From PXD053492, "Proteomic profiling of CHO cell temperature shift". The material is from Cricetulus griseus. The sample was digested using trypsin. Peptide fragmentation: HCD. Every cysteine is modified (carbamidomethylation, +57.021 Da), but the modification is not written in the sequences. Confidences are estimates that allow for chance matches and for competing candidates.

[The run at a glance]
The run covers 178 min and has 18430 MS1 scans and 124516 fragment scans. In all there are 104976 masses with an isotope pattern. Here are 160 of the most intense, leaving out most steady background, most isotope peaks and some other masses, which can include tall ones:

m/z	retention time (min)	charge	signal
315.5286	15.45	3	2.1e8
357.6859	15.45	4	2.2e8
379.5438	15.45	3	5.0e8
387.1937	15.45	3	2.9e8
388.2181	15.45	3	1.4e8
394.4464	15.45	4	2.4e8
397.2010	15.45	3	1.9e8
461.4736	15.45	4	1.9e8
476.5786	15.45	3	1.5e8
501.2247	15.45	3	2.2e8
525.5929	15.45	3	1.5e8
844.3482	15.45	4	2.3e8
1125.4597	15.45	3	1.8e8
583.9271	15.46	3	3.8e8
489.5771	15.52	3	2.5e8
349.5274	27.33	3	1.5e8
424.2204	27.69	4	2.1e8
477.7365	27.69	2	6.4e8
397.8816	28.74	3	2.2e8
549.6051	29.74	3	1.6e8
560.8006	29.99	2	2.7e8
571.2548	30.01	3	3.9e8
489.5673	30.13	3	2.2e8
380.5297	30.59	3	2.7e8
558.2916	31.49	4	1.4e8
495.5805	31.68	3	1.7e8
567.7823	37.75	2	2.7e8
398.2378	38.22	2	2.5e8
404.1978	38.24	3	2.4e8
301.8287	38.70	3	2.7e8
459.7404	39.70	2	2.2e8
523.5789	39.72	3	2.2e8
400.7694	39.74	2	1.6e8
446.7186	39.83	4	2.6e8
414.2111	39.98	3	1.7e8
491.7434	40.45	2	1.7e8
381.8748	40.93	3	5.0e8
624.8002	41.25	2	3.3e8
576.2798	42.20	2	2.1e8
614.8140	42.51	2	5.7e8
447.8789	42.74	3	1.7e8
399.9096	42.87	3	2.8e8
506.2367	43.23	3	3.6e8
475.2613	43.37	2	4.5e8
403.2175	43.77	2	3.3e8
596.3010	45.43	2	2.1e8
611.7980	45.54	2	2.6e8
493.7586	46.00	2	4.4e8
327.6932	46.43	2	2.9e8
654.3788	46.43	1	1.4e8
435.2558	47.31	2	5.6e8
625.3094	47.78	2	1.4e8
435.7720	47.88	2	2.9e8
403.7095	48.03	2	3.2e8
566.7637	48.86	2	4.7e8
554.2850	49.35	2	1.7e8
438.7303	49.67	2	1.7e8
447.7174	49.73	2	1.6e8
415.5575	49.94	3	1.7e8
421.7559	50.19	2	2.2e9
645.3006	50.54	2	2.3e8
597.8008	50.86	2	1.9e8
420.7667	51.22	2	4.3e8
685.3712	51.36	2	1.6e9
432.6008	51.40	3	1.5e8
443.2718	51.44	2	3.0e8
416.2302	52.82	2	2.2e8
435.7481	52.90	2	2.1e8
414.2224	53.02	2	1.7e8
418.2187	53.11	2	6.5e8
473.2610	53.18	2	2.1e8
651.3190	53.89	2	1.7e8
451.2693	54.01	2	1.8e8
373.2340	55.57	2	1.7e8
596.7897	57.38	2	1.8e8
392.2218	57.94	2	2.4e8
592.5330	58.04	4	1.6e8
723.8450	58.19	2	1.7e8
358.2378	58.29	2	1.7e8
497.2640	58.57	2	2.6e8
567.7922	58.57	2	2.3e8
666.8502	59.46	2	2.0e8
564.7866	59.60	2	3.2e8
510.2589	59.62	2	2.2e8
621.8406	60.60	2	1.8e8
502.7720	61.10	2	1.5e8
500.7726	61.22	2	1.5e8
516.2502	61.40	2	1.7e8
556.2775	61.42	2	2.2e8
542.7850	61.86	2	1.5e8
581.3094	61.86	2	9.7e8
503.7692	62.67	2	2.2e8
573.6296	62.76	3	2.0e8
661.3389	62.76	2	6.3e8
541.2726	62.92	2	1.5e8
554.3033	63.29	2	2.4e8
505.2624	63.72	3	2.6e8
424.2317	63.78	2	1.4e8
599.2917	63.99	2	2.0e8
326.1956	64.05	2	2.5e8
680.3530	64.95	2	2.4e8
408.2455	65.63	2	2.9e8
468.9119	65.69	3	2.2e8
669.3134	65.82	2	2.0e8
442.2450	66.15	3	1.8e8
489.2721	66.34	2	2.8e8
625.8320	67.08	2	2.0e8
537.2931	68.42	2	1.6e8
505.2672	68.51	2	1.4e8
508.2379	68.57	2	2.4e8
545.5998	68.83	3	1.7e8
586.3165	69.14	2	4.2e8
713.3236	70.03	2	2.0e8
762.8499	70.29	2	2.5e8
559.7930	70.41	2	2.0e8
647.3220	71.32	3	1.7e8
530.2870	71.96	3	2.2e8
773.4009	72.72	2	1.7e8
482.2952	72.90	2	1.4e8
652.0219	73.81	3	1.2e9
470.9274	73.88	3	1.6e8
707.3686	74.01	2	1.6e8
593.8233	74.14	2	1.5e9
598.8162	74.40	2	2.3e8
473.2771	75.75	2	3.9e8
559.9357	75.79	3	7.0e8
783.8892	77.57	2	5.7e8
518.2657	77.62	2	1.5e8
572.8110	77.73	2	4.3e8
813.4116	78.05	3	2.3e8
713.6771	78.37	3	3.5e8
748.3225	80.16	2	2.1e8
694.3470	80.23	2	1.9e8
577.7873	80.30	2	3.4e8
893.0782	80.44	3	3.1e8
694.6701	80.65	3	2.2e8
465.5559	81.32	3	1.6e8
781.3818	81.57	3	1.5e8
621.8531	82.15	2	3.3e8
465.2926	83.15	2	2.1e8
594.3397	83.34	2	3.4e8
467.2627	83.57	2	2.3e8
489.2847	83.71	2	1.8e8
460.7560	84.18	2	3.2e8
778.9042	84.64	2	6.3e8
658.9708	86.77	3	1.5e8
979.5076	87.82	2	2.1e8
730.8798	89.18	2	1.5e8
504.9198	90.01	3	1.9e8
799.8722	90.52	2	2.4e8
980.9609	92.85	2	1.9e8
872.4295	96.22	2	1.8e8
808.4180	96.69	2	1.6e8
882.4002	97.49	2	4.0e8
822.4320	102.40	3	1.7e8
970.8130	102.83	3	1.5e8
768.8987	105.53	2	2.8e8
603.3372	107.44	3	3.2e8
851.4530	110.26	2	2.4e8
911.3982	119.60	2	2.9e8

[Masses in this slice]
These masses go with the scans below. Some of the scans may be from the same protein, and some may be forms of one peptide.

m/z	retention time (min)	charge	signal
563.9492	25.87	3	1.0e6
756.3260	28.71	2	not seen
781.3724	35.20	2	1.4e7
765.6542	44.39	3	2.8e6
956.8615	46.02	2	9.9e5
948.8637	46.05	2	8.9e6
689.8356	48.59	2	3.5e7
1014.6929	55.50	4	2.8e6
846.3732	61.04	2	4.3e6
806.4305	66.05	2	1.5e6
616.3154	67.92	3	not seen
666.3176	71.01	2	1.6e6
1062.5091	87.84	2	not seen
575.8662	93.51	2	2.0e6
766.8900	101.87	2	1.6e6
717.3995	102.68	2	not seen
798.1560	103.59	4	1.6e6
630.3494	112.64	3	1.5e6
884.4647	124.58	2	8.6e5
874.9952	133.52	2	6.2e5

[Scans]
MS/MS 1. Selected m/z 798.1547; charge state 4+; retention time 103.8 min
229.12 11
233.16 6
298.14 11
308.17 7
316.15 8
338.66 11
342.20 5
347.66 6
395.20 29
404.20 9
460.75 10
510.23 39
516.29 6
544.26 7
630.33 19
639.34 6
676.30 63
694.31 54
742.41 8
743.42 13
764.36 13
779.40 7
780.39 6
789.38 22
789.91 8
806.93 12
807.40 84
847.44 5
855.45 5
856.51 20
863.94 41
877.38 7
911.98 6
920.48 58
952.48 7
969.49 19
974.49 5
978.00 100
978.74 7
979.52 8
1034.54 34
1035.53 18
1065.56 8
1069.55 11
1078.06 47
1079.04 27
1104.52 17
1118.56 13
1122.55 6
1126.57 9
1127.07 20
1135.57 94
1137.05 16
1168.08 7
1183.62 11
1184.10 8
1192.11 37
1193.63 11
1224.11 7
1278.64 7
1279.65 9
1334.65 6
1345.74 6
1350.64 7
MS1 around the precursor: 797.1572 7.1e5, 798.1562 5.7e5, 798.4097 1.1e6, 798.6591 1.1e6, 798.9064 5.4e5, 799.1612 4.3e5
Potential peptides:
1. HAVSDPSILDSLDLNENEREVLINNINR	near certain
Fragment assignments: 229.12 int(LD), 298.14 int(LDS-H2O), 308.17 b3, 316.15 int(LDS), 338.66 b7-H2O^2, 342.20 int(ILD), 347.66 b7^2, 395.20 b4, 404.20 b8^2, 460.75 b9^2, 510.23 b5, 516.29 y4, 630.33 y5, 676.30 b7-H2O, 694.31 b7, 742.41 y12^2, 743.42 y6, 779.40 a8, 780.39 b15-H2O^2, 789.38 b15^2, 806.93 y13^2, 807.40 b8, 856.51 y7, 863.94 y14^2, 911.98 y15-NH3^2, 920.48 b9, 969.49 y16-NH3^2, 978.00 y16^2, 1034.54 y17^2, 1035.53 b10, 1069.55 y18-NH3^2, 1078.06 y18^2, 1104.52 b11-H2O, 1122.55 b11, 1126.57 y19-H2O^2, 1127.07 y19-NH3^2, 1135.57 y19^2, 1183.62 y20-NH3^2, 1192.11 y20^2, 1224.11 b22^2, 1350.64 b13

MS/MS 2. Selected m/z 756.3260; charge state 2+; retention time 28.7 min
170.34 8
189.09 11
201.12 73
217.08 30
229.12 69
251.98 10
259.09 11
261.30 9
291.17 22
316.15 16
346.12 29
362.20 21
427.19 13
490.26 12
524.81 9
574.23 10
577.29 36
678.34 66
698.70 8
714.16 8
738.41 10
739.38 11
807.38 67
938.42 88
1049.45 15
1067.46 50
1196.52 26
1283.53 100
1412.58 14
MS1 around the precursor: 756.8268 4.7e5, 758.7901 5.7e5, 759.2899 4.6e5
Potential peptides:
1. VESEEMETSQAGSK	near certain
Fragment assignments: 189.09 int(TS), 201.12 a2, 217.08 int(ES), 229.12 b2, 259.09 int(EE), 291.17 y3, 316.15 b3, 346.12 int(ESE), 362.20 y4, 490.26 y5, 574.23 b5, 577.29 y6, 678.34 y7, 807.38 y8, 938.42 y9, 1049.45 y10-H2O, 1067.46 y10, 1196.52 y11, 1283.53 y12, 1412.58 y13

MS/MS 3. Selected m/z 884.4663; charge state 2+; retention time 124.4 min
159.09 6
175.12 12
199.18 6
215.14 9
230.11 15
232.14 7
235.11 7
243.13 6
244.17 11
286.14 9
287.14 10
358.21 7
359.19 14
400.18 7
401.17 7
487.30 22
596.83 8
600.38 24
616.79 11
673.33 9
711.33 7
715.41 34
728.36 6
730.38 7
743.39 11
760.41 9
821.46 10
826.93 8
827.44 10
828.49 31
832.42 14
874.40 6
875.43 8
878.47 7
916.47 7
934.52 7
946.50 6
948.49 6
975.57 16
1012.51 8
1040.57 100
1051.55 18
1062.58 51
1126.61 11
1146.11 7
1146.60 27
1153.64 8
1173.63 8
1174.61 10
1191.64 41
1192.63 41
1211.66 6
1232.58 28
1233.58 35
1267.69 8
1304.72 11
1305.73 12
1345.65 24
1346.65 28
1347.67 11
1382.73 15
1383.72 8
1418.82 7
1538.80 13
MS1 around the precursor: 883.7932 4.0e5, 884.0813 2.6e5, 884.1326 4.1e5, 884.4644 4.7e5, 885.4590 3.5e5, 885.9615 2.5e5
Potential peptides:
1. TQGVDNLPDDIIAALGR	near certain
Fragment assignments: 175.12 y1, 230.11 b2, 232.14 y2, 287.14 b3, 400.18 int(QGVD), 487.30 y5, 600.38 y6, 711.33 b7-NH3, 728.36 b7, 828.49 y8, 1040.57 y10, 1153.64 y11, 1267.69 y12, 1382.73 y13, 1538.80 y15
Probably co-isolated: KTEPATGFIDGDLIESFLDISRPK (3+), giving 244.17 y2, 359.19 b3, 715.41 y6, 832.42 b8, 975.57 y8, 1191.64 y10, 1232.58 b12, 1304.72 y11

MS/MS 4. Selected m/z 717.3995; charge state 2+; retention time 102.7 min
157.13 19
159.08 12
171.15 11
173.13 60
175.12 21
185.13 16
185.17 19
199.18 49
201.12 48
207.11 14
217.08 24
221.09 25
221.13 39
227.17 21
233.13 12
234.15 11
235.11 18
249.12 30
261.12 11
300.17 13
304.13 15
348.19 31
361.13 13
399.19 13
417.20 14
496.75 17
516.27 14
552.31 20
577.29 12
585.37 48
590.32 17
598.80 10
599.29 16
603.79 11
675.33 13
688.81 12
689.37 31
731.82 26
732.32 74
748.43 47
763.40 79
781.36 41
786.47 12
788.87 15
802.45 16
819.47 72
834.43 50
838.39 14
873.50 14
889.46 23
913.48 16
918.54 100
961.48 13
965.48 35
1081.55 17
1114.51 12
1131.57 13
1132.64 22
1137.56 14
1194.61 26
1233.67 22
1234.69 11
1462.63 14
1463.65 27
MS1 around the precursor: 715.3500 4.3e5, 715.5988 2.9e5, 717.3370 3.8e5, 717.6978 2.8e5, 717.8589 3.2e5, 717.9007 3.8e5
Potential peptides:
1. SITDVVAYPISLR	near certain
Fragment assignments: 173.13 a2, 175.12 y1, 201.12 b2, 399.19 b4-H2O, 417.20 b4, 516.27 b5, 585.37 y5, 748.43 y6, 802.45 y7-NH3, 819.47 y7, 918.54 y8, 1132.64 y10, 1233.67 y11

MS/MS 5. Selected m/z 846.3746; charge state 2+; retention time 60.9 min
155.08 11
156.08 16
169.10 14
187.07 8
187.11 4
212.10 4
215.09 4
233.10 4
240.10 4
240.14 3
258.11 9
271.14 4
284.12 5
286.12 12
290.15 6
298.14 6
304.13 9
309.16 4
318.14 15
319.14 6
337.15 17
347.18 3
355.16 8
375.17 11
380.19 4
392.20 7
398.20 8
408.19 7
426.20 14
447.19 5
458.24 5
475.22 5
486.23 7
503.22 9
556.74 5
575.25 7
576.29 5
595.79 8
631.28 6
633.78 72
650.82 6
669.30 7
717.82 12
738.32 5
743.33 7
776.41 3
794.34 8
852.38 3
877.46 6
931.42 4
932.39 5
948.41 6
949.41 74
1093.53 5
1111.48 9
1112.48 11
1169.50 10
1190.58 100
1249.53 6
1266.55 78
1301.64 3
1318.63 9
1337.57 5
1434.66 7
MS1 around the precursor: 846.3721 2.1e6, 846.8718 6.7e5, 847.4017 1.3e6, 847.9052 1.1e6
Potential peptides:
1. EGAPAPGYPNYQQYH	near certain
Fragment assignments: 155.08 int(PG), 156.08 y1, 169.10 int(AP), 187.07 b2, 212.10 int(PN), 240.10 b3-H2O, 240.14 int(APA), 258.11 b3, 318.14 int(PGY), 319.14 y2, 337.15 b4-H2O, 355.16 b4, 398.20 a5, 408.19 b5-H2O, 426.20 b5, 447.19 y3, 475.22 y7^2, 486.23 int(PAPGY), 503.22 int(PNYQ), 556.74 y8^2, 575.25 y4, 631.28 int(PNYQQ), 633.78 y10^2, 669.30 y11^2, 717.82 y12^2, 738.32 y5, 743.33 b8, 794.34 int(PNYQQY), 852.38 y6, 932.39 y7-NH3, 949.41 y7, 1112.48 y8, 1169.50 y9, 1249.53 y10-NH3, 1266.55 y10, 1337.57 y11, 1434.66 y12
Probably co-isolated: MTAAQPSETTVGNMVR (2+), giving 233.10 b2, 304.13 b3, 375.17 b4, 576.29 y5, 776.41 y7, 877.46 y8, 1093.53 y10, 1190.58 y11, 1318.63 y12

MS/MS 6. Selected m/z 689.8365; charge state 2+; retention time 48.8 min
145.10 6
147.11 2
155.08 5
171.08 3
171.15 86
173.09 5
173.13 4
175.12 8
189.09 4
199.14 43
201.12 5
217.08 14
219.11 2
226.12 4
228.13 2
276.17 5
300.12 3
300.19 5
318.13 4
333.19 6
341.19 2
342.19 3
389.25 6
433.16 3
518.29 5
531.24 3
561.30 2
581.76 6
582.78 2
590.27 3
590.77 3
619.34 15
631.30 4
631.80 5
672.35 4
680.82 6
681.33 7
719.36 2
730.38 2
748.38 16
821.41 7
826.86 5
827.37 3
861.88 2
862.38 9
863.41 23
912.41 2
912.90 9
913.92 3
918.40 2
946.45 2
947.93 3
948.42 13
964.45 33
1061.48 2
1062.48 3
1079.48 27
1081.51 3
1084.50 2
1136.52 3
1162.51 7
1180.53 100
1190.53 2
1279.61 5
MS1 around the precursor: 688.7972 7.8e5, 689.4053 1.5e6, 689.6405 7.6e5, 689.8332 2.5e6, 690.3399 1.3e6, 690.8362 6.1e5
Potential peptides:
1. VVTDTDETELTR	near certain
Fragment assignments: 171.15 a2, 173.13 int(VT-CO), 175.12 y1, 189.09 int(TD-CO), 199.14 b2, 201.12 int(VT), 217.08 int(TD), 276.17 y2, 300.19 b3, 318.13 int(TDT), 389.25 y3, 518.29 y4, 531.24 y9-H2O^2, 581.76 y10-H2O^2, 590.77 y10^2, 619.34 y5, 631.30 b6, 631.80 y11-NH3^2, 680.82 p-H2O^2, 681.33 p-NH3^2, 730.38 y6-H2O, 748.38 y6, 863.41 y7, 946.45 y8-H2O, 964.45 y8, 1061.48 y9-H2O, 1079.48 y9, 1162.51 y10-H2O, 1180.53 y10, 1279.61 y11

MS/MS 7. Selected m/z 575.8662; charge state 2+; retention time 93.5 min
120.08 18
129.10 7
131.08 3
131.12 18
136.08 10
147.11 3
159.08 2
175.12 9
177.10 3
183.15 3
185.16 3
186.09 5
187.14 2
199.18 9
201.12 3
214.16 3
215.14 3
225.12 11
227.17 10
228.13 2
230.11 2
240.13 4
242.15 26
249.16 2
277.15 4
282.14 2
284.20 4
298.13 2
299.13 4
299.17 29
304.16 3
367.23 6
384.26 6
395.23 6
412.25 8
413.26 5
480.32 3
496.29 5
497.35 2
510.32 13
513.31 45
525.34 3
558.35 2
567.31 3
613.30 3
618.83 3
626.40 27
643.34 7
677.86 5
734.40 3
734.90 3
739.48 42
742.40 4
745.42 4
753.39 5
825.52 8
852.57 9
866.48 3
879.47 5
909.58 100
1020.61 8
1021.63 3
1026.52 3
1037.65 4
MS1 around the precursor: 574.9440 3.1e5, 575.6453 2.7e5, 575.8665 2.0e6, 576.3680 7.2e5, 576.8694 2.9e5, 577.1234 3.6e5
Potential peptides:
1. IQGLLLPLQR	near certain
Fragment assignments: 175.12 y1, 186.09 int(QG), 199.18 int(LL-CO), 214.16 a2, 225.12 b2-NH3, 227.17 int(LL), 242.15 b2, 282.14 b3-NH3, 284.20 int(GLL), 299.17 b3, 384.26 a4, 395.23 b4-NH3, 412.25 b4, 496.29 y4-NH3, 513.31 y4, 525.34 b5, 626.40 y5, 739.48 y6, 852.57 y7, 909.58 y8, 1020.61 y9-NH3, 1037.65 y9

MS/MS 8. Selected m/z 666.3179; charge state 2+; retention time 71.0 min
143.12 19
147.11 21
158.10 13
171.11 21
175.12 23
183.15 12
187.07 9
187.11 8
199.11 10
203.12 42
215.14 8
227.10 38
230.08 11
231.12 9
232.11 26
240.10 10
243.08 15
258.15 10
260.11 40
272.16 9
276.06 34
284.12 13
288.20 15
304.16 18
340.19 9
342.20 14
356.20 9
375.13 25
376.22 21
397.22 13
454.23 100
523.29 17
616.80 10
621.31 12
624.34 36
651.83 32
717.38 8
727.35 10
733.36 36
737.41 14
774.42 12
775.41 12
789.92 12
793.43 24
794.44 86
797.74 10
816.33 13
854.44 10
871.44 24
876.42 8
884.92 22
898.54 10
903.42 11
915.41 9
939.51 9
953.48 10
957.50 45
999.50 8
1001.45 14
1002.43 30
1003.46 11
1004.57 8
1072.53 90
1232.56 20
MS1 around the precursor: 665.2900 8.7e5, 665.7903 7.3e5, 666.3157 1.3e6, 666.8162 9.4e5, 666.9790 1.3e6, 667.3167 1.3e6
Potential peptides:
1. VCDYGLTFTQK	near certain
Fragment assignments: 147.11 y1, 232.11 a2, 258.15 y2-NH3, 260.11 b2, 272.16 int(GLT), 304.16 y5-NH3^2, 375.13 b3, 376.22 y3, 523.29 y4, 624.34 y5, 737.41 y6, 794.44 y7, 939.51 y8-H2O, 957.50 y8, 1072.53 y9, 1232.56 y10

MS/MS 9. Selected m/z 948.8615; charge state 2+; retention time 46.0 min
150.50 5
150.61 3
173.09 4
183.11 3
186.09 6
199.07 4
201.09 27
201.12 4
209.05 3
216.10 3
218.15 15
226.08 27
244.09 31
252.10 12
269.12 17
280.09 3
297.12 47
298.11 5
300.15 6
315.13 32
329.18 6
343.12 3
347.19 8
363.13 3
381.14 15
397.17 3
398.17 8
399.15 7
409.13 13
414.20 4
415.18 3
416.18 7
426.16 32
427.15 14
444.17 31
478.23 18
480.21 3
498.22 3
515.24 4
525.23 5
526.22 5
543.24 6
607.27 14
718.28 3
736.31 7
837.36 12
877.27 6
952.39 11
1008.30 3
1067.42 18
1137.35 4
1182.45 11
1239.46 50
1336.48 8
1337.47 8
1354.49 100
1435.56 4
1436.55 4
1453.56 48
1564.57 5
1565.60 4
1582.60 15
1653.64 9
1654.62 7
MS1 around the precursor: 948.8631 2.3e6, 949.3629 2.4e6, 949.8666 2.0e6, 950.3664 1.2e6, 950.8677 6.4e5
Potential peptides:
1. ENAEVDGDDDTEEMEAK	near certain
Fragment assignments: 173.09 int(AE-CO), 186.09 int(NA), 201.09 int(AE), 201.12 y2-NH3, 216.10 a2, 218.15 y2, 226.08 b2-H2O, 244.09 b2, 297.12 b3-H2O, 298.11 b3-NH3, 300.15 int(AEV), 315.13 b3, 329.18 y3-H2O, 347.19 y3, 414.20 int(NAEV), 415.18 int(AEVD), 416.18 a4, 426.16 b4-H2O, 444.17 b4, 478.23 y4, 515.24 a5, 525.23 b5-H2O, 526.22 b5-NH3, 543.24 b5, 607.27 y5, 718.28 y13-H2O^2, 736.31 y6, 837.36 y7, 952.39 y8, 1067.42 y9, 1182.45 y10, 1239.46 y11, 1336.48 y12-H2O, 1337.47 y12-NH3, 1354.49 y12, 1435.56 y13-H2O, 1436.55 y13-H2O iso1, 1453.56 y13, 1582.60 y14, 1653.64 y15

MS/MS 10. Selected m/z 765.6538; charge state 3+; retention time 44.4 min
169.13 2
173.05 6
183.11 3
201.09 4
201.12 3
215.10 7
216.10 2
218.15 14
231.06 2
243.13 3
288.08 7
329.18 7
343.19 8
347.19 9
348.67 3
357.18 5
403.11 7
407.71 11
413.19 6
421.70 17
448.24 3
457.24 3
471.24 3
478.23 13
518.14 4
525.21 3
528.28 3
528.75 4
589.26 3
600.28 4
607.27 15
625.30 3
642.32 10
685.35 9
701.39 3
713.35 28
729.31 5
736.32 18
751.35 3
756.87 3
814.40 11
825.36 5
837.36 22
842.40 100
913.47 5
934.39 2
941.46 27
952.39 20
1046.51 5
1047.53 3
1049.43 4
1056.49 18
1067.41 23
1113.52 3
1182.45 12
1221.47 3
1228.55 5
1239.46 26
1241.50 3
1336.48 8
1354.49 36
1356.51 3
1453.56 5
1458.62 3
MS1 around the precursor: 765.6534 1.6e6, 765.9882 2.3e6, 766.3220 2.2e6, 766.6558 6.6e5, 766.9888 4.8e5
Relative to scan 9, the neutral mass is about 398.23 Da heavier. Shared peaks include that scan's y6, y7, y8, y9, y10, y11, y12 and y13. Shifted by that mass: that scan's b2 to 642.32 (b5 here), b3 to 713.35 (b6 here), b4 to 842.40 (b7 here), b5 to 941.46 (b8 here).
Potential peptides:
1. LERENAEVDGDDDTEEMEAK	near certain
Fragment assignments: 173.05 int(DG), 201.09 int(AE), 201.12 y2-NH3, 215.10 int(VD), 218.15 y2, 231.06 int(DD), 243.13 b2, 288.08 int(DGD), 329.18 y3-H2O, 347.19 y3, 348.67 b6-NH3^2, 357.18 b6^2, 403.11 int(DGDD), 413.19 b7-NH3^2, 421.70 b7^2, 471.24 b8^2, 478.23 y4, 525.21 y9-H2O^2, 528.28 b4, 528.75 b9^2, 589.26 y5-H2O, 607.27 y5, 625.30 b5-NH3, 642.32 b5, 713.35 b6, 736.32 y6, 814.40 a7, 825.36 b7-NH3, 837.36 y7, 842.40 b7, 913.47 a8, 934.39 y8-H2O, 941.46 b8, 952.39 y8, 1056.49 b9, 1067.41 y9, 1113.52 b10, 1182.45 y10, 1221.47 y11-H2O, 1228.55 b11, 1239.46 y11, 1336.48 y12-H2O, 1354.49 y12, 1453.56 y13

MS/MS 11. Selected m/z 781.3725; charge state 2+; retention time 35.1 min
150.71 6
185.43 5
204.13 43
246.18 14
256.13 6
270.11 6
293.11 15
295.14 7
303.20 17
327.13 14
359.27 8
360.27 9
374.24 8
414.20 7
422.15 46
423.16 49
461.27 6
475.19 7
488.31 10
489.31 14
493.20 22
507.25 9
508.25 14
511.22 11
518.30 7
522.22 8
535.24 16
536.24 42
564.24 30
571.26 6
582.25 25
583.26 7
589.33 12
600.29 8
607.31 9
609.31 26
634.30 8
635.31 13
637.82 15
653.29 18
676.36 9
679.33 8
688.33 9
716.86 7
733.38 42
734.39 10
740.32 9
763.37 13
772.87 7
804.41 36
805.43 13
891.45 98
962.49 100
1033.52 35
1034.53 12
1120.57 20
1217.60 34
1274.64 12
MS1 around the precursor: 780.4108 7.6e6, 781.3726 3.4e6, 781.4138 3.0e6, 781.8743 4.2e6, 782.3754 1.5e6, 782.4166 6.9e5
Potential peptides:
1. EGTGPSAASAGSAGSAVGK	near certain
Fragment assignments: 204.13 y2, 256.13 int(TGP), 270.11 b3-H2O, 303.20 y3, 327.13 b4-H2O, 374.24 y4, 414.20 int(PSAAS), 461.27 y5, 511.22 b6-H2O, 518.30 y6, 582.25 b7-H2O, 589.33 y7, 609.31 y15^2, 637.82 y16^2, 653.29 b8-H2O, 676.36 y8, 679.33 y17-H2O^2, 688.33 y17^2, 716.86 y18^2, 733.38 y9, 740.32 b9-H2O, 772.87 p-NH3^2, 804.41 y10, 891.45 y11, 962.49 y12, 1033.52 y13, 1120.57 y14, 1217.60 y15, 1274.64 y16

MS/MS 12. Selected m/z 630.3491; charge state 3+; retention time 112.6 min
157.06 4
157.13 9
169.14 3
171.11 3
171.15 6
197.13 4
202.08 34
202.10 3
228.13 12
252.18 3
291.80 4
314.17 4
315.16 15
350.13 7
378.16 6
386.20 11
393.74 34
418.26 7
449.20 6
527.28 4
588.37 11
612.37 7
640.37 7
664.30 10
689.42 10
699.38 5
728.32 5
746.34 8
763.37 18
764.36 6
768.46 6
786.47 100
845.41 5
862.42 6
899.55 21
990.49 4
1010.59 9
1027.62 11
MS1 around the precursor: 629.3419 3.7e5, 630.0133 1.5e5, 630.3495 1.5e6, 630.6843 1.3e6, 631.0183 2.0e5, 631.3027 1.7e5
Potential peptides:
1. SNLAYDVVQLPTGLTGIK	toss-up
2. SNIAYDVVQLPTGLTGIK	toss-up
Fragment assignments for the first candidate: 171.11 int(GL), 202.08 b2, 228.13 int(NL), 314.17 int(DVV), 315.16 b3, 350.13 int(AYD), 378.16 int(YDV), 386.20 b4, 393.74 y8^2, 418.26 y4, 449.20 int(AYDV), 527.28 int(PTGLTG), 588.37 y6, 664.30 b6, 689.42 y7, 746.34 b7-NH3, 763.37 b7, 768.46 y8-H2O, 786.47 y8, 845.41 b8-NH3, 862.42 b8, 899.55 y9, 990.49 b9, 1010.59 y10-NH3, 1027.62 y10

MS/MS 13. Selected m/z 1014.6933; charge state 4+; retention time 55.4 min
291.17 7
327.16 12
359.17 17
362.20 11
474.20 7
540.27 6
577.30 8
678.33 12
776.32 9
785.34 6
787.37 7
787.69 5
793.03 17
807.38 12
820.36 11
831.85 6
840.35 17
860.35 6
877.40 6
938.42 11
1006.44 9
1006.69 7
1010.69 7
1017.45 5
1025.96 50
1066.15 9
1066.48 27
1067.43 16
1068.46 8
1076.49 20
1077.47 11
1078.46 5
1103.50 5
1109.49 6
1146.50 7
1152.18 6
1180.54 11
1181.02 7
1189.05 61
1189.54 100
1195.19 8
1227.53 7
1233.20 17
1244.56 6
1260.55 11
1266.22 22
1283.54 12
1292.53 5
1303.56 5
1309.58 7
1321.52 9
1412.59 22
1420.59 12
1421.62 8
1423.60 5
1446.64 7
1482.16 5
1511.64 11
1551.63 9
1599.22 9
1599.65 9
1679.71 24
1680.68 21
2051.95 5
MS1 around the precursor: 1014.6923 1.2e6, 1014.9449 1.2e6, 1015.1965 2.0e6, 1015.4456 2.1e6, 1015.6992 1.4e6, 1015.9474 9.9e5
Compared with scan 2, this peptide measures about 2544.11 Da heavier. Shared peaks include scan 2's y3, y4, y6, y7, y8, y9, y12 and y13.
Potential peptides:
1. MQVDQEEPHAEEQQPQTPAENKVESEEMETSQAGSK	near certain
Fragment assignments: 291.17 y3, 327.16 int(PQT), 359.17 b3, 362.20 y4, 474.20 b4, 540.27 int(PAENK), 577.30 y6, 678.33 y7, 776.32 b13^2, 793.03 y22^3, 807.38 y8, 831.85 b14-NH3^2, 840.35 b14^2, 860.35 b7, 877.40 y16^2, 938.42 y9, 1017.45 y19-NH3^2, 1025.96 y19^2, 1066.15 y29^3, 1066.48 y29^3 iso1, 1076.49 y20^2, 1078.46 b19-H2O^2, 1152.18 y31^3, 1180.54 y22-NH3^2, 1189.05 y22^2, 1189.54 y22^2 iso1, 1233.20 y33^3, 1244.56 y23-NH3^2, 1266.22 y34^3, 1283.54 y12, 1412.59 y13, 1421.62 b25-H2O^2, 1423.60 b12, 1511.64 y14, 1551.63 b13, 1679.71 b14, 1680.68 b29-H2O^2

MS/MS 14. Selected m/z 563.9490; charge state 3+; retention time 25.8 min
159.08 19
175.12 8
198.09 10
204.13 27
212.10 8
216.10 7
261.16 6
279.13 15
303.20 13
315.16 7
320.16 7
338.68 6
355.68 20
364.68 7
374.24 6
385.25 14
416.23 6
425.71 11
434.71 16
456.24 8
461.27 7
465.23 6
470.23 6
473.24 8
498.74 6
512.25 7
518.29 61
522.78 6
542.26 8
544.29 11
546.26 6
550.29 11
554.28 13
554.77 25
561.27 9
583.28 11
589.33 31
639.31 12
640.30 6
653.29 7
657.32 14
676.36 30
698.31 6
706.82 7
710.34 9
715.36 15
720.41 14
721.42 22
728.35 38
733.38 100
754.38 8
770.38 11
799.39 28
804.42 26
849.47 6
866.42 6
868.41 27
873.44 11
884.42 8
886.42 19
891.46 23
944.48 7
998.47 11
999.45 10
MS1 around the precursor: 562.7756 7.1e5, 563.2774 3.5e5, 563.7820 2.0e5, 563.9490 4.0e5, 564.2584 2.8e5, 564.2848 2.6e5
Relative to scan 11, this peptide measures about 128.09 Da heavier. The peaks in common include that scan's y4, y5, y6, y7, y8, y9, y10 and y11.
Potential peptides:
1. KEGTGPSAASAGSAGSAVGK	near certain
Fragment assignments: 159.08 int(GT), 198.09 int(GTG-H2O), 204.13 y2, 216.10 int(GTG), 303.20 y3, 315.16 b3, 320.16 b7-H2O^2, 338.68 y8^2, 355.68 b8-H2O^2, 364.68 b8^2, 374.24 y4, 434.71 b10-H2O^2, 461.27 y5, 470.23 b11-H2O^2, 473.24 b5, 498.74 b12-H2O^2, 518.29 y6, 542.26 b13-H2O^2, 589.33 y7, 639.31 b7-H2O, 657.32 b7, 676.36 y8, 710.34 b8-H2O, 715.36 y9-H2O, 728.35 b8, 733.38 y9, 799.39 b9, 804.42 y10, 868.41 b10-H2O, 873.44 y11-H2O, 886.42 b10, 891.46 y11, 944.48 y12-H2O

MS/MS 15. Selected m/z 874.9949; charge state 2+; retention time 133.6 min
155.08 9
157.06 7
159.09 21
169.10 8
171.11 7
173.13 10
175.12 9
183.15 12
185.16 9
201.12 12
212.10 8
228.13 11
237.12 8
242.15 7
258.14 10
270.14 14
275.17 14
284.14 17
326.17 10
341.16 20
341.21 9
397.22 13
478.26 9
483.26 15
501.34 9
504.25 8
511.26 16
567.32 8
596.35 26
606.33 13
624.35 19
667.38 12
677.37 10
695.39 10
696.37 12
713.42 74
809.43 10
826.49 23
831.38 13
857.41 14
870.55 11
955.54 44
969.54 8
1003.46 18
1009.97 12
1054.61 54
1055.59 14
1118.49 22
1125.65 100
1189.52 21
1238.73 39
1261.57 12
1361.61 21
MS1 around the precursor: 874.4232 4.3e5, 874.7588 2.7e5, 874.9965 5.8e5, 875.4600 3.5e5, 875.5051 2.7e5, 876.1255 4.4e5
Potential peptides:
1. GLGPWLAVEIPDLIQK	near certain
Fragment assignments: 155.08 int(GP), 159.09 imm(W), 171.11 b2, 228.13 b3, 242.15 int(IQ), 258.14 y2-NH3, 275.17 y2, 284.14 int(PW), 326.17 int(IPD), 341.16 int(GPW), 397.22 int(PWL), 501.34 y4, 511.26 b5, 567.32 int(PWLAV), 596.35 a6, 606.33 b6-H2O, 624.35 b6, 677.37 b7-H2O, 695.39 b7, 696.37 int(PWLAVE), 713.42 y6, 826.49 y7, 955.54 y8, 1054.61 y9, 1125.65 y10, 1238.73 y11

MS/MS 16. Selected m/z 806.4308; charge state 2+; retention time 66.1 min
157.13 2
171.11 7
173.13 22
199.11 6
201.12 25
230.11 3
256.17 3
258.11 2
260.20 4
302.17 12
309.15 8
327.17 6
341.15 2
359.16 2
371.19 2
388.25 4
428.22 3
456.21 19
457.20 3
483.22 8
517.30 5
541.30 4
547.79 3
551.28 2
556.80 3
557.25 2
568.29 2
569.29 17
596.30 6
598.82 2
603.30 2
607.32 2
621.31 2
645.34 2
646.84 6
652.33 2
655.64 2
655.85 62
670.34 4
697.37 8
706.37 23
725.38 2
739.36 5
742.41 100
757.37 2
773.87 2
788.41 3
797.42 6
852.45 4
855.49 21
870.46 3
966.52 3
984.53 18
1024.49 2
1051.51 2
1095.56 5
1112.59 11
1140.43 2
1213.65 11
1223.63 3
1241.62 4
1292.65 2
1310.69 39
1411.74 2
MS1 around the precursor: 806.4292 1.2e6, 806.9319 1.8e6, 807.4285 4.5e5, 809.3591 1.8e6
Potential peptides:
1. SLTPTQEIPQEQIK	near certain
Fragment assignments: 171.11 int(TP-CO), 173.13 a2, 199.11 int(TP), 201.12 b2, 230.11 int(TQ), 258.11 int(QE), 260.20 y2, 302.17 b3, 309.15 int(PTQ-H2O), 327.17 int(PTQ), 371.19 int(QEI), 388.25 y3, 428.22 int(TPTQ), 456.21 int(PTQE), 483.22 int(PQEQ), 517.30 y4, 547.79 y9-H2O^2, 556.80 y9^2, 569.29 int(PTQEI), 596.30 int(PQEQI), 607.32 y10^2, 646.84 y11-H2O^2, 655.85 y11^2, 697.37 y12-H2O^2, 706.37 y12^2, 725.38 y6-NH3, 739.36 b7-H2O, 742.41 y6, 757.37 b7, 852.45 b8-H2O, 855.49 y7, 870.46 b8, 966.52 y8-H2O, 984.53 y8, 1095.56 b10, 1112.59 y9, 1213.65 y10, 1310.69 y11, 1411.74 y12

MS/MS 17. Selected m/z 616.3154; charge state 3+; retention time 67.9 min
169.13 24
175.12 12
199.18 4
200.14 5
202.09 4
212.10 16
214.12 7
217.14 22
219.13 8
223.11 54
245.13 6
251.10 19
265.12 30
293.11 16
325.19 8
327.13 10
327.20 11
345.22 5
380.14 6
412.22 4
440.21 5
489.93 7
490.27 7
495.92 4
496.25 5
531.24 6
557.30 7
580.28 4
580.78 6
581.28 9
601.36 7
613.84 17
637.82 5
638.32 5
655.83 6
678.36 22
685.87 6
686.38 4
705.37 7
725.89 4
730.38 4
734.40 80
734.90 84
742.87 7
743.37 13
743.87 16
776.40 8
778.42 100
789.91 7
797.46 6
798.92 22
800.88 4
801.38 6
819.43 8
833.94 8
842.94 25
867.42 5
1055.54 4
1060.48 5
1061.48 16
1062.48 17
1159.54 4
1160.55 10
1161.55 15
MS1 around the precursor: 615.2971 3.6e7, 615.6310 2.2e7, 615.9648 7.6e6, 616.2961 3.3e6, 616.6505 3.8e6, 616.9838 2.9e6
Potential peptides:
1. SYEPSQRPSVDAILER	very likely
Fragment assignments: 175.12 y1, 223.11 a2, 251.10 b2, 380.14 b3, 489.93 y13^3, 490.27 y13^3 iso1, 601.36 y5, 685.87 y12^2, 734.40 y13^2, 734.90 y13^2 iso1, 789.91 y14-H2O^2, 798.92 y14^2

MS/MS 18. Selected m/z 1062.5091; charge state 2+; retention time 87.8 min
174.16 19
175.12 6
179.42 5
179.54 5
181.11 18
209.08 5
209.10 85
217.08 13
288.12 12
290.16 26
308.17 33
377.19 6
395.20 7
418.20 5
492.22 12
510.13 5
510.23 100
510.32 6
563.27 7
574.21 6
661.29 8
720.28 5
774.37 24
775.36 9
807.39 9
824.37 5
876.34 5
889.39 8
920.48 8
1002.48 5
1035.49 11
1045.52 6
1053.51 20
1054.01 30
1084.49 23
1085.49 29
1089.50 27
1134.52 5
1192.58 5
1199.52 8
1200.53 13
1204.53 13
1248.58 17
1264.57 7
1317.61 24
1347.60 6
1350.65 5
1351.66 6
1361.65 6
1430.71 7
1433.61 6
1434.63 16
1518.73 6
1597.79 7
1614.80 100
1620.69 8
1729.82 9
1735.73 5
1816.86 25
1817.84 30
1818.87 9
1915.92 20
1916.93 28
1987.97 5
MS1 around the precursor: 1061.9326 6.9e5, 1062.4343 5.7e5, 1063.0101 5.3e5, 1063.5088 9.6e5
Against scan 1, the neutral mass is about 1065.59 Da lighter. Shared peaks include scan 1's b3, b4, b5, b8, b9 and b13.
Potential peptides:
1. HAVSDPSILDSLDLNENER	near certain
Fragment assignments: 175.12 y1, 181.11 a2, 209.10 b2, 290.16 b3-H2O, 308.17 b3, 377.19 b4-H2O, 395.20 b4, 418.20 y3, 492.22 b5-H2O, 510.23 b5, 661.29 y5, 774.37 y6, 807.39 b8, 889.39 y7, 920.48 b9, 1002.48 y8, 1035.49 b10, 1053.51 p-H2O^2, 1054.01 p-NH3^2, 1089.50 y9, 1204.53 y10, 1317.61 y11, 1350.65 b13, 1351.66 b13 iso1, 1430.71 y12, 1597.79 y14-NH3, 1614.80 y14, 1729.82 y15, 1816.86 y16, 1915.92 y17, 1916.93 y17 iso1

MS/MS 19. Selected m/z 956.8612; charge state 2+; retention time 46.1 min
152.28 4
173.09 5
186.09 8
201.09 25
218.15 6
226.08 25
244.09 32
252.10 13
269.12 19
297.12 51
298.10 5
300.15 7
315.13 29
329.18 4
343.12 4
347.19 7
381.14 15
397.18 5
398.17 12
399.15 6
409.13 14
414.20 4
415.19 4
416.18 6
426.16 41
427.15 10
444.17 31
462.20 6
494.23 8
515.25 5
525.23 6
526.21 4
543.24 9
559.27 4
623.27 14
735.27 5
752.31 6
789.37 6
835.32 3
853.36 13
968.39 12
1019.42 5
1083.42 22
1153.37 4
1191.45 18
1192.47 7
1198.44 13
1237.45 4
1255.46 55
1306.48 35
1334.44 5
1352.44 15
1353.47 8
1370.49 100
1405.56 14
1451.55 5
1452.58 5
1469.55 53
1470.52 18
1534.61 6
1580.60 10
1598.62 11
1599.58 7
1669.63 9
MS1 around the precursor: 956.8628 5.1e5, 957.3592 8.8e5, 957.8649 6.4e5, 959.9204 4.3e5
Compared with scan 9, this peptide measures about 16.00 Da heavier. Recurring here: scan 9's b2, b3, b4, b5, y2 and y3. Shifted by that mass: scan 9's y4 to 494.23, y5 to 623.27, y6 to 752.31, y7 to 853.36, y8 to 968.39.
Potential peptides:
1. ENAEVDGDDDTEEM(ox)EAK	near certain
Fragment assignments: 173.09 int(AE-CO), 186.09 int(NA), 201.09 int(AE), 218.15 y2, 226.08 b2-H2O, 244.09 b2, 297.12 b3-H2O, 298.10 b3-NH3, 300.15 int(AEV), 315.13 b3, 329.18 y3-H2O, 347.19 y3, 414.20 int(NAEV), 416.18 a4, 426.16 b4-H2O, 427.15 b4-NH3, 444.17 b4, 494.23 y4, 525.23 b5-H2O, 526.21 b5-NH3, 543.24 b5, 559.27 y5-CH4SO, 623.27 y5, 735.27 y13^2, 752.31 y6, 835.32 y15^2, 853.36 y7, 968.39 y8, 1019.42 y9-CH4SO, 1083.42 y9, 1198.44 y10, 1237.45 y11-H2O, 1255.46 y11, 1306.48 y12-CH4SO, 1353.47 y12-NH3, 1370.49 y12, 1405.56 y13-CH4SO, 1451.55 y13-H2O, 1469.55 y13, 1534.61 y14-CH4SO, 1580.60 y14-H2O, 1669.63 y15

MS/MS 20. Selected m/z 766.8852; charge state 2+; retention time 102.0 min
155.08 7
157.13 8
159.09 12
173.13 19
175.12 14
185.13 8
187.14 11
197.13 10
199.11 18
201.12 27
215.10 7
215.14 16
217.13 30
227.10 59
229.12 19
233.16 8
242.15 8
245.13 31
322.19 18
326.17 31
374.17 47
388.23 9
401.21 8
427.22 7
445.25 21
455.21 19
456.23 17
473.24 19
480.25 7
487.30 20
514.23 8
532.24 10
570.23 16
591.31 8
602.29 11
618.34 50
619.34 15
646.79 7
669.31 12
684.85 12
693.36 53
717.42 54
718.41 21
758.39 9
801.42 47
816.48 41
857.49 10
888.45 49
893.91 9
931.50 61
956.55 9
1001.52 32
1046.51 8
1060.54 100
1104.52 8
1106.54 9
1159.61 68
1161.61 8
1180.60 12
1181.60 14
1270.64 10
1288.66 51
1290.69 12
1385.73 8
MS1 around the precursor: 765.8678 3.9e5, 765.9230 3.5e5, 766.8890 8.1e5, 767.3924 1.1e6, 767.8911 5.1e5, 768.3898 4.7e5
Potential peptides:
1. FPEVEDVVMVNVR	near certain
Fragment assignments: 175.12 y1, 199.11 int(PE-CO), 201.12 int(EV-CO), 217.13 a2, 227.10 int(PE), 229.12 int(EV), 245.13 b2, 326.17 int(PEV), 374.17 b3, 388.23 y3, 445.25 a4, 455.21 int(PEVE), 473.24 b4, 487.30 y4, 602.29 b5, 618.34 y5, 669.31 int(PEVEDV), 684.85 y12-NH3^2, 693.36 y12^2, 717.42 y6, 758.39 p-NH3^2, 816.48 y7, 931.50 y8, 1060.54 y9, 1159.61 y10, 1270.64 y11-H2O, 1288.66 y11, 1385.73 y12

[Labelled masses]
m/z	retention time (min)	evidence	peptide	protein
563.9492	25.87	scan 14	KEGTGPSAASAGSAGSAVGK	Eif3h
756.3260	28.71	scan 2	VESEEMETSQAGSK	Hspa4
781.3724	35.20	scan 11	EGTGPSAASAGSAGSAVGK	Eif3h
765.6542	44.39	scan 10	LERENAEVDGDDDTEEMEAK	Eif2s1
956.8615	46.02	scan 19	ENAEVDGDDDTEEM(ox)EAK	Eif2s1
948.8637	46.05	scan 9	ENAEVDGDDDTEEMEAK	Eif2s1
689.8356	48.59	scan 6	VVTDTDETELTR	Eif2s1
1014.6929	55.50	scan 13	MQVDQEEPHAEEQQPQTPAENKVESEEMETSQAGSK	Hspa4
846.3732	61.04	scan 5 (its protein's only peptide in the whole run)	EGAPAPGYPNYQQYH	Timm17b (rests on one peptide)
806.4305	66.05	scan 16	SLTPTQEIPQEQIK	Mlkl
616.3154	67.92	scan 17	SYEPSQRPSVDAILER	Mlkl
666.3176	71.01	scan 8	VCDYGLTFTQK	Vdac3
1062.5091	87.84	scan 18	HAVSDPSILDSLDLNENER	Eif2s1
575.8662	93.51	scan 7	IQGLLLPLQR	Mlkl
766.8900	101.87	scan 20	FPEVEDVVMVNVR	Eif2s1
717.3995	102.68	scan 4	SITDVVAYPISLR	Hspa4
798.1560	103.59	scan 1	HAVSDPSILDSLDLNENEREVLINNINR	Eif2s1
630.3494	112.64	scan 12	SNLAYDVVQLPTGLTGIK (I or L uncertain)	Hspa4
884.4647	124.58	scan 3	TQGVDNLPDDIIAALGR	Mlkl
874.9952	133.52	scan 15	GLGPWLAVEIPDLIQK	Ufc1

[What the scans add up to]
- Scans 1, 6, 9, 10, 18, 19 and 20: 6 peptides of Eukaryotic translation initiation factor 2 subunit 1 (Eif2s1, G3H1M4). These scans cover residues 13-25, 155-182, 277-288 and 293-312 of its 315 residues.
- Scans 2, 4, 12 and 13: 4 peptides of Heat shock 70 kDa protein 4 (Hspa4, A0A9J7JVZ4). These scans cover residues 85-102, 393-405 and 522-557 of its 840 residues.
- Scans 3, 7, 16 and 17: 4 peptides of Mixed lineage kinase domain-like (Mlkl, G3I373). These scans cover residues 35-44, 47-63, 170-183 and 438-453 of its 484 residues.
- Scans 11 and 14: 2 peptides of Eukaryotic translation initiation factor 3 subunit H (Eif3h, A0A9J7GKU3). These scans cover residues 5-24 of its 352 residues.